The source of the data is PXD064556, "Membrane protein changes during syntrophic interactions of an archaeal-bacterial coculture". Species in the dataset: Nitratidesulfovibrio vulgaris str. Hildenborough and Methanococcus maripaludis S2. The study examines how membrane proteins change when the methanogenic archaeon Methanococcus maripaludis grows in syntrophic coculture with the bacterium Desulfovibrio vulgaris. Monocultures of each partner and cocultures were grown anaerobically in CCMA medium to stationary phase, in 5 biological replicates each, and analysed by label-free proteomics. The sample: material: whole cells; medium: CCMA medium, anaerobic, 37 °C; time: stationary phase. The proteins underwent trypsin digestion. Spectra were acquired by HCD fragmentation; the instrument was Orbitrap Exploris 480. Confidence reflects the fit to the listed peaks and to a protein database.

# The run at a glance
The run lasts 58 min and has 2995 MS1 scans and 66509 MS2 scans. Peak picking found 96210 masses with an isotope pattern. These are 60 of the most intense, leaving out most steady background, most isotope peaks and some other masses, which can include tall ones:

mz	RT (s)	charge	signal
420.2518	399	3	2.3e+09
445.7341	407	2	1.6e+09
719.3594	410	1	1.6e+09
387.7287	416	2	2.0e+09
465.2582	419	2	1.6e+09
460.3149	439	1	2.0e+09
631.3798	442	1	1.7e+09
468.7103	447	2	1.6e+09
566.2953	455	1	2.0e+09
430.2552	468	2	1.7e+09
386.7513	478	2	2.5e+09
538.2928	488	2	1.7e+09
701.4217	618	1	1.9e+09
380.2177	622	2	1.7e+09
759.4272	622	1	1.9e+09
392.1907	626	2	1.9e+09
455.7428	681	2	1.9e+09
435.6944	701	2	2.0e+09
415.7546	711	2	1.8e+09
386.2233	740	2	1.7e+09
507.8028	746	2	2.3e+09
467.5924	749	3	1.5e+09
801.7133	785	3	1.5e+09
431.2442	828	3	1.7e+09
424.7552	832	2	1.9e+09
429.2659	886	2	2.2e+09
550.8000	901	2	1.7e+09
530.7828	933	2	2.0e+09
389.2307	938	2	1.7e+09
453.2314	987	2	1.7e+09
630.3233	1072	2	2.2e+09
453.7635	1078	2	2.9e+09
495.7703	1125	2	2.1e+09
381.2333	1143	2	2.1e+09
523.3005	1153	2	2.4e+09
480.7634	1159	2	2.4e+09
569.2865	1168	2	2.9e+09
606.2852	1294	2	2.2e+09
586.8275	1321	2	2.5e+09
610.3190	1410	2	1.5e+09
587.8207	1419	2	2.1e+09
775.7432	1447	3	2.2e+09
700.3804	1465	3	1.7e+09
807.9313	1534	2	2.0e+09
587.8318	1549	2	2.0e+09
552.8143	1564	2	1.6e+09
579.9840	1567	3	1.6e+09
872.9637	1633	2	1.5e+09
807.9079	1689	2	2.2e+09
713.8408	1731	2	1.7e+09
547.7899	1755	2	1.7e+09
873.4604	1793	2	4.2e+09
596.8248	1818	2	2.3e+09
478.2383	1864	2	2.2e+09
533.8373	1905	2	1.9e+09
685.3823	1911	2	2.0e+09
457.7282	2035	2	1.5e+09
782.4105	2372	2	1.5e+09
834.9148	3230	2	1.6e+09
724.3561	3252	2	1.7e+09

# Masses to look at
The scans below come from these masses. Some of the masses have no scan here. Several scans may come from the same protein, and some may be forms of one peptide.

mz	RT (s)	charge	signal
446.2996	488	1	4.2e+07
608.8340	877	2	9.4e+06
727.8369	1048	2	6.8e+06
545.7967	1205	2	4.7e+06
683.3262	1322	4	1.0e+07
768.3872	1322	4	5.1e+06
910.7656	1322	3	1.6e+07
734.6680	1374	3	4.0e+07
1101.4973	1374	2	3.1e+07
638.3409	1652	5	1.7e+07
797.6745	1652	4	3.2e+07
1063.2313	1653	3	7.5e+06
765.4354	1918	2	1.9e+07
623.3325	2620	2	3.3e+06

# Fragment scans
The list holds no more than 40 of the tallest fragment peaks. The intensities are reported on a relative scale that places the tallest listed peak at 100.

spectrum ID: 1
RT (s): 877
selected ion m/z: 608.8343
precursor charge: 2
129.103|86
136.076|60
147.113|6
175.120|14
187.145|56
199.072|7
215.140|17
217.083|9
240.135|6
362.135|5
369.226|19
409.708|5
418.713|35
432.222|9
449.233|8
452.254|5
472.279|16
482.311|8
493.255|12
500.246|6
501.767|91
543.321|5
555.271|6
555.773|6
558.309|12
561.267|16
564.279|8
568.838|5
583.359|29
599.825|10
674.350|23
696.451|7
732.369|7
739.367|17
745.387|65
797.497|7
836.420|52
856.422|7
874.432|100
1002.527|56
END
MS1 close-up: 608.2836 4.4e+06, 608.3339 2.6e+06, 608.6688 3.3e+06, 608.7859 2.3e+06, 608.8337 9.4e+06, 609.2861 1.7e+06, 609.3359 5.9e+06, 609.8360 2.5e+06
Interpreted peaks:
- 175.120: y_1 +R
- 432.222: y_3 +QE
- 561.267: y_4 +E
- 674.350: y_5 +L
- 745.387: y_6 +A
- 874.432: y_7 +E
- 1002.527: y_8 +K
- 501.767: y_8++
- 558.309: y_9++ +L
- 215.140: b_2 +TL
- 472.279: b_4 +KE
- 543.321: b_5 +A
- 856.422: y_7-H2O
- 493.255: y_8-NH3++
- 187.145: a_2
- 599.825: parent-H2O++
Peptide candidates:
1. TLKEALEQER, probability 99%
Looks chimeric with: KGRNPQTDETITLPPR, charge 3, m/z 608.33; its peaks: y_3 369.226, y_4 482.311, y_5 583.359, y_7 797.497

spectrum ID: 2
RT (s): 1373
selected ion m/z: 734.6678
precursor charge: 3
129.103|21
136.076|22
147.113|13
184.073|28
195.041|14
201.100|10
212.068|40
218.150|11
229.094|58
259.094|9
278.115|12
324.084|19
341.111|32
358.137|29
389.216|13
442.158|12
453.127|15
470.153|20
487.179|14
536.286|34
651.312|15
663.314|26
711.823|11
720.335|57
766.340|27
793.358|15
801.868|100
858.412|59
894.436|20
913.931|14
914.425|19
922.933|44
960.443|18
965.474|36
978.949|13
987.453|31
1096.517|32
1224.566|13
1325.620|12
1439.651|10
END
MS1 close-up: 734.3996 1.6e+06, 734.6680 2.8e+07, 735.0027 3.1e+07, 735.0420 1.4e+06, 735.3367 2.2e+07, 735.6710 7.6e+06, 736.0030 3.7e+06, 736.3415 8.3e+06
Interpreted peaks:
- 147.113: y_1 +K
- 218.150: y_2 +A
- 389.216: y_4 +GN
- 536.286: y_5 +F
- 651.312: y_6 +D
- 766.340: y_7 +D
- 894.436: y_8 +K
- 965.474: y_9 +A
- 1096.517: y_10 +M
- 1224.566: y_11 +Q
- 1325.620: y_12 +T
- 663.314: y_12++
- 720.335: y_13++ +N
- 801.868: y_14++ +Y
- 858.412: y_15++ +L
- 922.933: y_16++ +E
- 987.453: y_17++ +E
- 229.094: b_2 +NN
- 358.137: b_3 +E
- 487.179: b_4 +E
- 129.103: y_1-H2O
- 711.823: y_13-NH3++
- 793.358: y_14-NH3++
- 913.931: y_16-H2O++
- 914.425: y_16-NH3++
- 978.949: y_17-NH3++
- 212.068: b_2-NH3
- 341.111: b_3-NH3
- 470.153: b_4-NH3
- 201.100: a_2
- 259.094: int(EE)
- 278.115: int(YN)
- 136.076: immonium Y
Peptide candidates:
1. NNEELYNTQMAKDDFGNAK, probability 99%

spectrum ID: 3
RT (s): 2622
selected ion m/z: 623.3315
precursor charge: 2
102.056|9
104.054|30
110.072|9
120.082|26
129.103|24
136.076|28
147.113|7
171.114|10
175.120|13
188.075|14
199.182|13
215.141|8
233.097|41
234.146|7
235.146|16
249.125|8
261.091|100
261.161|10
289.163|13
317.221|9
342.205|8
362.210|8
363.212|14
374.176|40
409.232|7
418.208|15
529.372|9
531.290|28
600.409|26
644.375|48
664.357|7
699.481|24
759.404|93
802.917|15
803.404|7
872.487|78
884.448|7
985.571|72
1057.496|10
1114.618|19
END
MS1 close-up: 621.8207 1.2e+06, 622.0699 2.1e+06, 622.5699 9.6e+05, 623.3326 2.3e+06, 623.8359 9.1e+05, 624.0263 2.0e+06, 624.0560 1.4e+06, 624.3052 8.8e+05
Interpreted peaks:
- 175.120: y_1 +R
- 289.163: y_2 +N
- 418.208: y_3 +E
- 531.290: y_4 +L
- 644.375: y_5 +L
- 759.404: y_6 +D
- 872.487: y_7 +L
- 985.571: y_8 +L
- 1114.618: y_9 +E
- 261.091: b_2 +ME
- 374.176: b_3 +L
- 233.097: a_2
- 342.205: int(LLD)
- 102.056: immonium E
- 104.054: immonium M
Peptide candidates:
1. MELLDLLENR, probability 99%

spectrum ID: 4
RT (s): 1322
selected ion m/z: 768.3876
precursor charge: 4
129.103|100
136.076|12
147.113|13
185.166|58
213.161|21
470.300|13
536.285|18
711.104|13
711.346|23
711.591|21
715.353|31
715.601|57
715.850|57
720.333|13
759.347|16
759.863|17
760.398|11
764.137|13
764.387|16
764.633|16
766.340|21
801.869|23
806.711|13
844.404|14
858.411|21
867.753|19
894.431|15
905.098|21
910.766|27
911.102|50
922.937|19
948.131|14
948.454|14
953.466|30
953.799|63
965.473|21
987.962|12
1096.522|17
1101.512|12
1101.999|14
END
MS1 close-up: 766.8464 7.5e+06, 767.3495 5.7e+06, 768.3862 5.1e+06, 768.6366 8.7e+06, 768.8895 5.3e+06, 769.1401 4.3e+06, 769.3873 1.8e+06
Against scan 2, this peptide measures about 868.54 Da heavier. Recurring here: scan 2's y_7, y_8, y_9, y_10, y_13++, y_14++, y_15++ and y_16++.
Interpreted peaks:
- 147.113: y_1 +K
- 536.285: y_5
- 766.340: y_7 +DD
- 894.431: y_8 +K
- 965.473: y_9 +A
- 1096.522: y_10 +M
- 720.333: y_13++ +NTQ
- 801.869: y_14++ +Y
- 858.411: y_15++ +L
- 922.937: y_16++ +E
- 867.753: y_23+++
- 910.766: y_24+++ +E
- 953.466: y_25+++ +K
- 715.353: y_25++++
- 213.161: b_2 +LV
- 470.300: b_4 +KE
- 129.103: y_1-H2O
- 948.454: y_9-NH3
- 185.166: a_2
- 764.137: parent-NH3++++
- 136.076: immonium Y
- 715.601: y_25++++ iso1
- 715.850: y_25++++ iso2
- 764.387: parent-NH3++++ iso1
- 764.633: parent-NH3++++ iso2
- 911.102: y_24+++ iso1
- 953.799: y_25+++ iso1
Peptide candidates:
1. LVKEALSKNNEELYNTQMAKDDFGNAK, probability 99%

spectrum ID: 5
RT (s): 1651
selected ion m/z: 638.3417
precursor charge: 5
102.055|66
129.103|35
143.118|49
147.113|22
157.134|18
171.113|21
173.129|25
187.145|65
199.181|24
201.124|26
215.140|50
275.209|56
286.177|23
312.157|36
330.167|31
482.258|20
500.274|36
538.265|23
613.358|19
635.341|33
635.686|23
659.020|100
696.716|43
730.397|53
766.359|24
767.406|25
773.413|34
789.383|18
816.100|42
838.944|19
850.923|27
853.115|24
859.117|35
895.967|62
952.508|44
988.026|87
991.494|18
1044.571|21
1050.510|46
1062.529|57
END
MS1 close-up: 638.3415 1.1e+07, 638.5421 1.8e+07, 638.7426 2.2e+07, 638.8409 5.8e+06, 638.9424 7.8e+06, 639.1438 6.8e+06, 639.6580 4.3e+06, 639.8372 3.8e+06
Interpreted peaks:
- 147.113: y_1 +K
- 275.209: y_2 +K
- 838.944: y_14++
- 895.967: y_15++ +N
- 952.508: y_16++ +I
- 635.341: y_16+++
- 988.026: y_17++ +A
- 659.020: y_17+++
- 1044.571: y_18++ +I
- 696.716: y_18+++
- 730.397: y_19+++ +T
- 773.413: y_20+++ +E
- 816.100: y_22+++ +GA
- 859.117: y_23+++ +E
- 201.124: b_2 +LS
- 330.167: b_3 +E
- 500.274: b_5 +IG
- 613.358: b_6 +I
- 129.103: y_1-H2O
- 312.157: b_3-H2O
- 482.258: b_5-H2O
- 173.129: a_2
- 143.118: int(IG-CO)
- 171.113: int(IG)
- 187.145: int(TI-CO)
- 215.140: int(TI)
- 286.177: int(TIA)
- 102.055: immonium E
Peptide candidates:
1. LSEIGIEGAETIAINTDKQHLEHINADKK, probability 99%

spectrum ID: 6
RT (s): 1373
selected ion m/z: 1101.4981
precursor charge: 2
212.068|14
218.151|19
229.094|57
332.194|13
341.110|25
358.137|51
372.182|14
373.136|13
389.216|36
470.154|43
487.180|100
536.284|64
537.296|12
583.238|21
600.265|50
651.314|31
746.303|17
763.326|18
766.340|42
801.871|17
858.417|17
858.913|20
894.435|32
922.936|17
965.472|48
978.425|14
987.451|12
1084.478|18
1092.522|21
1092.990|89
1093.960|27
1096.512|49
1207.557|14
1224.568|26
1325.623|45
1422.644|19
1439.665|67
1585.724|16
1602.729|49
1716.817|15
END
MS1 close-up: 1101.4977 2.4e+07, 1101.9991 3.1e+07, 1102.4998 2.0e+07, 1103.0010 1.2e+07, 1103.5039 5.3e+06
The same neutral mass as scan 2, at another charge and at about the same time. Recurring here: that scan's y_9, y_10, y_11, y_12, y_14++, y_15++, y_16++ and y_17++.
Interpreted peaks:
- 218.151: y_2 +AK
- 332.194: y_3 +N
- 389.216: y_4 +G
- 536.284: y_5 +F
- 651.314: y_6 +D
- 766.340: y_7 +D
- 894.435: y_8 +K
- 965.472: y_9 +A
- 1096.512: y_10 +M
- 1224.568: y_11 +Q
- 1325.623: y_12 +T
- 1439.665: y_13 +N
- 1602.729: y_14 +Y
- 801.871: y_14++
- 858.417: y_15++ +L
- 922.936: y_16++ +E
- 987.451: y_17++ +E
- 229.094: b_2 +NN
- 358.137: b_3 +E
- 487.180: b_4 +E
- 600.265: b_5 +L
- 763.326: b_6 +Y
- 978.425: b_8 +NT
- 1207.557: y_11-NH3
- 1422.644: y_13-NH3
- 212.068: b_2-NH3
- 341.110: b_3-NH3
- 470.154: b_4-NH3
- 583.238: b_5-NH3
- 746.303: b_6-NH3
- 1092.990: parent-NH3++
- 373.136: int(NEE)
- 858.913: y_15++ iso1
Peptide candidates:
1. NNEELYNTQMAKDDFGNAK, probability 99%

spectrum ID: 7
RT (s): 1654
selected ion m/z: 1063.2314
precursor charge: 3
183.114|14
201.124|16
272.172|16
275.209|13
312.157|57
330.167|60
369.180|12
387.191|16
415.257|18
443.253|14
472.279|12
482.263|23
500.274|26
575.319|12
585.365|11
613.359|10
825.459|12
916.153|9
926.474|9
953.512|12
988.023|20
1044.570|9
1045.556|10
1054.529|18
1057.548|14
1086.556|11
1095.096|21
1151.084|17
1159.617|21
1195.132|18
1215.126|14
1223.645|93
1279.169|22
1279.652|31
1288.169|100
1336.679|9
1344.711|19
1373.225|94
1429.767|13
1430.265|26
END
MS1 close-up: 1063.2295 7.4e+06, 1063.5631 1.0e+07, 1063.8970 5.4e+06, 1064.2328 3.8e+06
Same neutral mass as scan 5, in a different charge state and at about the same time. The peaks in common include that scan's b_2, b_3, b_5, b_6, y_2, y_17++ and y_18++.
Interpreted peaks:
- 275.209: y_2 +KK
- 575.319: y_5 +NAD
- 825.459: y_7 +HI
- 988.023: y_17++
- 1044.570: y_18++ +I
- 1095.096: y_19++ +T
- 1159.617: y_20++ +E
- 1195.132: y_21++ +A
- 1223.645: y_22++ +G
- 1288.169: y_23++ +E
- 1344.711: y_24++ +I
- 1373.225: y_25++ +G
- 1429.767: y_26++ +I
- 953.512: y_26+++
- 201.124: b_2 +LS
- 330.167: b_3 +E
- 443.253: b_4 +I
- 500.274: b_5 +G
- 613.359: b_6 +I
- 1215.126: y_22-NH3++
- 1279.169: y_23-H2O++
- 1279.652: y_23-NH3++
- 183.114: b_2-H2O
- 312.157: b_3-H2O
- 482.263: b_5-H2O
- 415.257: a_4
- 472.279: a_5
- 585.365: a_6
- 1057.548: parent-NH3+++
- 387.191: int(SEIG)
- 1430.265: y_26++ iso1
Peptide candidates:
1. LSEIGIEGAETIAINTDKQHLEHINADKK, probability 99%

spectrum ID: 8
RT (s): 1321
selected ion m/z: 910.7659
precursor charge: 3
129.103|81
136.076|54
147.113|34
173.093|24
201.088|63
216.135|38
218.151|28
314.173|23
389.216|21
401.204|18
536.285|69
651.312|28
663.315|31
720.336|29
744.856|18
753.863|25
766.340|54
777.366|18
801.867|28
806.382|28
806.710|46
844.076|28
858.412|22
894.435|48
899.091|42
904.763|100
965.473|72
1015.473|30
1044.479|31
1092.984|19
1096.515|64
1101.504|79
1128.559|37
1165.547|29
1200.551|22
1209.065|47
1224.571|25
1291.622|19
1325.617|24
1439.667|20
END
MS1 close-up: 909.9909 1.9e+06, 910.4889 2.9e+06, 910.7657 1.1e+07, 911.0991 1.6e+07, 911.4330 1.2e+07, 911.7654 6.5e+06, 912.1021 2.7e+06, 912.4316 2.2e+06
Against scan 4, the neutral mass is about 340.25 Da lighter. Recurring here: that scan's y_5, y_7, y_8, y_9, y_10, y_13++, y_14++ and y_15++.
Interpreted peaks:
- 147.113: y_1 +K
- 218.151: y_2 +A
- 389.216: y_4 +GN
- 536.285: y_5 +F
- 651.312: y_6 +D
- 766.340: y_7 +D
- 894.435: y_8 +K
- 965.473: y_9 +A
- 1096.515: y_10 +M
- 1224.571: y_11 +Q
- 1325.617: y_12 +T
- 663.315: y_12++
- 1439.667: y_13 +N
- 720.336: y_13++
- 801.867: y_14++ +Y
- 858.412: y_15++ +L
- 1044.479: y_18++ +NEE
- 1101.504: y_19++ +N
- 1165.547: y_20++ +K
- 1209.065: y_21++ +S
- 844.076: y_22+++ +L
- 201.088: b_2 +EA
- 314.173: b_3 +L
- 401.204: b_4 +S
- 1015.473: b_9
- 1128.559: b_10 +L
- 1291.622: b_11 +Y
- 753.863: b_13++ +NT
- 129.103: y_1-H2O
- 1092.984: y_19-NH3++
- 1200.551: y_21-NH3++
- 744.856: b_13-H2O++
- 173.093: a_2
- 904.763: parent-H2O+++
- 216.135: int(SK)
- 136.076: immonium Y
Peptide candidates:
1. EALSKNNEELYNTQMAKDDFGNAK, probability 99%

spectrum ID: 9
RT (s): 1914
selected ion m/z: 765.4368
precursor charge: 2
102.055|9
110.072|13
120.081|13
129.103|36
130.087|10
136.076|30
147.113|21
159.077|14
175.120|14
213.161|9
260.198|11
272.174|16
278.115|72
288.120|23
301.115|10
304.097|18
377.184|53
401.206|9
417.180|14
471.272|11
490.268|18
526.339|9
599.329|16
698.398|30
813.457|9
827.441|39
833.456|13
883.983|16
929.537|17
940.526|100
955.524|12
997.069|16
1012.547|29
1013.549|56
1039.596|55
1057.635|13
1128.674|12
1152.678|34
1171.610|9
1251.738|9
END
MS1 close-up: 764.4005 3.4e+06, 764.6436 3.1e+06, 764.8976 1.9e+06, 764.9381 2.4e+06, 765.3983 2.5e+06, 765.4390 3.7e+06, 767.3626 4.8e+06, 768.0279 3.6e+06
Interpreted peaks:
- 147.113: y_1 +K
- 260.198: y_2 +I
- 929.537: y_8
- 1057.635: y_9 +K
- 1128.674: y_10 +A
- 159.077: b_2 +SA
- 288.120: b_3 +E
- 401.206: b_4 +L
- 813.457: b_8
- 129.103: y_1-H2O
- 130.087: y_1-NH3
- 102.055: immonium E
Peptide candidates:
1. SAELAKNVLEDVIK with an M+1 precursor, probability 99%
Looks chimeric with: YNVLVLEVQAQPR, charge 2, m/z 764.93; its peaks: y_1 175.120, y_2 272.174, b_2 278.115, b_3 377.184, y_4 471.272, b_4 490.268, y_5 599.329, y_6 698.398, y_7 827.441, y_8 940.526, y_9 1039.596, y_10 1152.678

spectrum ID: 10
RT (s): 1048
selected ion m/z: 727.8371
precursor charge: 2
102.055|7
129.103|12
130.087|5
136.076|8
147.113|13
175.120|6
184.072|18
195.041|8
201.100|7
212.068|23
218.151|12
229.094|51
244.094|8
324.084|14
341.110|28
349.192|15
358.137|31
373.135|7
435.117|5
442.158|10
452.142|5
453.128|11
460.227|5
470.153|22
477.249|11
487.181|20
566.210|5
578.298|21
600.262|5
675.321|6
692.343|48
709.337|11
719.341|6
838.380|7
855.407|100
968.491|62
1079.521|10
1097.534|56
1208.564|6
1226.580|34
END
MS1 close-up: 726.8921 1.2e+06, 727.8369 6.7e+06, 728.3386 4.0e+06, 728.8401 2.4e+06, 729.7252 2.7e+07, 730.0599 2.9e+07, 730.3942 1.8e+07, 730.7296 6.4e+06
Against scan 2, this peptide measures about 747.32 Da lighter. Recurring here: scan 2's b_2, b_3, b_4, y_1 and y_2. Shifted by that mass: scan 2's y_10 to 349.192 (y_3 here), y_11 to 477.249 (y_4 here), y_12 to 578.298 (y_5 here).
Interpreted peaks:
- 147.113: y_1 +K
- 218.151: y_2 +A
- 349.192: y_3 +M
- 477.249: y_4 +Q
- 578.298: y_5 +T
- 692.343: y_6 +N
- 855.407: y_7 +Y
- 968.491: y_8 +L
- 1097.534: y_9 +E
- 1226.580: y_10 +E
- 229.094: b_2 +NN
- 358.137: b_3 +E
- 487.181: b_4 +E
- 600.262: b_5 +L
- 129.103: y_1-H2O
- 130.087: y_1-NH3
- 460.227: y_4-NH3
- 675.321: y_6-NH3
- 838.380: y_7-NH3
- 1079.521: y_9-H2O
- 1208.564: y_10-H2O
- 212.068: b_2-NH3
- 341.110: b_3-NH3
- 470.153: b_4-NH3
- 201.100: a_2
- 244.094: int(NE)
- 373.135: int(NEE)
- 102.055: immonium E
- 136.076: immonium Y
Peptide candidates:
1. NNEELYNTQMAK, probability 99%

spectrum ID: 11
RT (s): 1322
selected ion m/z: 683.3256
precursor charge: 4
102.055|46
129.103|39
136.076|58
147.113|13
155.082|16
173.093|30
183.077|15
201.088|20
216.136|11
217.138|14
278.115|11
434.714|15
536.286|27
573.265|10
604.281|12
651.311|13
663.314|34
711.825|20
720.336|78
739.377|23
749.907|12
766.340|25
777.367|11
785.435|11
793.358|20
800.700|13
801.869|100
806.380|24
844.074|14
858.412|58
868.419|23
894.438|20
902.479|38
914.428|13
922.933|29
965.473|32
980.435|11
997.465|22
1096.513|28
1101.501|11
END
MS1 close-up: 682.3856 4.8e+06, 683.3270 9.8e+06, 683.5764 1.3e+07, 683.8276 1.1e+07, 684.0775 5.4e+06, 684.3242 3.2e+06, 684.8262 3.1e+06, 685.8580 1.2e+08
The same neutral mass as scan 8, in a different charge state and at about the same time. Shared peaks include scan 8's y_9, y_10, y_12++, y_13++, y_14++, y_15++, y_19++ and y_22+++.
Interpreted peaks:
- 147.113: y_1 +K
- 536.286: y_5
- 651.311: y_6 +D
- 766.340: y_7 +D
- 894.438: y_8 +K
- 965.473: y_9 +A
- 1096.513: y_10 +M
- 663.314: y_12++ +TQ
- 720.336: y_13++ +N
- 801.869: y_14++ +Y
- 858.412: y_15++ +L
- 922.933: y_16++ +E
- 1101.501: y_19++ +NNE
- 777.367: y_20+++ +K
- 806.380: y_21+++ +S
- 844.074: y_22+++ +L
- 201.088: b_2 +EA
- 129.103: y_1-H2O
- 604.281: y_11-NH3++
- 711.825: y_13-NH3++
- 793.358: y_14-NH3++
- 183.077: b_2-H2O
- 739.377: b_7-H2O
- 868.419: b_8-H2O
- 434.714: b_8-H2O++
- 997.465: b_9-H2O
- 102.055: a_1
- 173.093: a_2
- 216.136: int(SK)
- 278.115: int(YN)
- 136.076: immonium Y
Peptide candidates:
1. EALSKNNEELYNTQMAKDDFGNAK, probability 99%

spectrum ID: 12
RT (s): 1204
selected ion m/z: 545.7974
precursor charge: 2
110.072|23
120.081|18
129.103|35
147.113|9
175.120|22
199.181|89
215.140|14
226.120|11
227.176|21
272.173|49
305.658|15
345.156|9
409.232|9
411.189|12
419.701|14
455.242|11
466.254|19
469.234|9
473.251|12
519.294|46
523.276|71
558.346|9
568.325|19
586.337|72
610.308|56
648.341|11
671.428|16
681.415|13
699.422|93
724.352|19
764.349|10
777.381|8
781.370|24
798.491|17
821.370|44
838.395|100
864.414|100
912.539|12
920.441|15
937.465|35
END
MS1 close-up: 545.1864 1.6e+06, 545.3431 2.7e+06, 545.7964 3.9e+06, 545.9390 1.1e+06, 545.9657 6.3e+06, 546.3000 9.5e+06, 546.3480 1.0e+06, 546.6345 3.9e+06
Interpreted peaks:
- 147.113: y_1 +K
- 519.294: y_4 +PQF
- 648.341: y_5 +E
- 777.381: y_6 +E
- 864.414: y_7 +S
- 227.176: b_2 +LI
- 129.103: y_1-H2O
- 199.181: a_2
- 120.081: immonium F
Peptide candidates:
1. LISEEPQFK, probability 99%
Looks chimeric with: KGWTLIVGGNSGGHPR, charge 3, m/z 545.97; its peaks: y_1 175.120, y_2 272.173, y_3 409.232, y_4 466.254, b_4 473.251, y_5 523.276, b_5 586.337, y_6 610.308, b_6 699.422, y_7 724.352, y_8 781.370, b_7 798.491, y_9 838.395, b_9 912.539, y_10 937.465

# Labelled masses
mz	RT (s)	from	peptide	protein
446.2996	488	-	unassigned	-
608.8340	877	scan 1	TLKEALEQER	Conserved domain protein (Q728D4)
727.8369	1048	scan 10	NNEELYNTQMAK	ftsz2
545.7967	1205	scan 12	LISEEPQFK	MMP0619 (or a close relative)
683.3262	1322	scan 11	EALSKNNEELYNTQMAKDDFGNAK	ftsz2
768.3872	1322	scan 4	LVKEALSKNNEELYNTQMAKDDFGNAK	ftsz2
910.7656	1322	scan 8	EALSKNNEELYNTQMAKDDFGNAK	ftsz2
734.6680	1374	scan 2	NNEELYNTQMAKDDFGNAK	ftsz2
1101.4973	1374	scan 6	NNEELYNTQMAKDDFGNAK	ftsz2
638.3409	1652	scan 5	LSEIGIEGAETIAINTDKQHLEHINADKK	ftsz2
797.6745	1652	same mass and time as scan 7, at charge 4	LSEIGIEGAETIAINTDKQHLEHINADKK	ftsz2
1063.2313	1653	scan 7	LSEIGIEGAETIAINTDKQHLEHINADKK	ftsz2
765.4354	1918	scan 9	SAELAKNVLEDVIK with an M+1 precursor	ftsz2
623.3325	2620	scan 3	MELLDLLENR	Conserved domain protein (Q728D4)

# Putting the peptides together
- Scans 1 and 3: 2 peptides of Conserved domain protein (DVU_2669, Q728D4, Nitratidesulfovibrio vulgaris). These scans cover residues 1-10 and 45-54 of its 78 residues.
- Scans 2, 4, 5, 6, 7, 8, 9, 10 and 11: 6 peptides of Cell division protein FtsZ (ftsz2, Q6LX52, Methanococcus maripaludis). These scans cover residues 3-29, 46-74 and 97-110 of its 365 residues.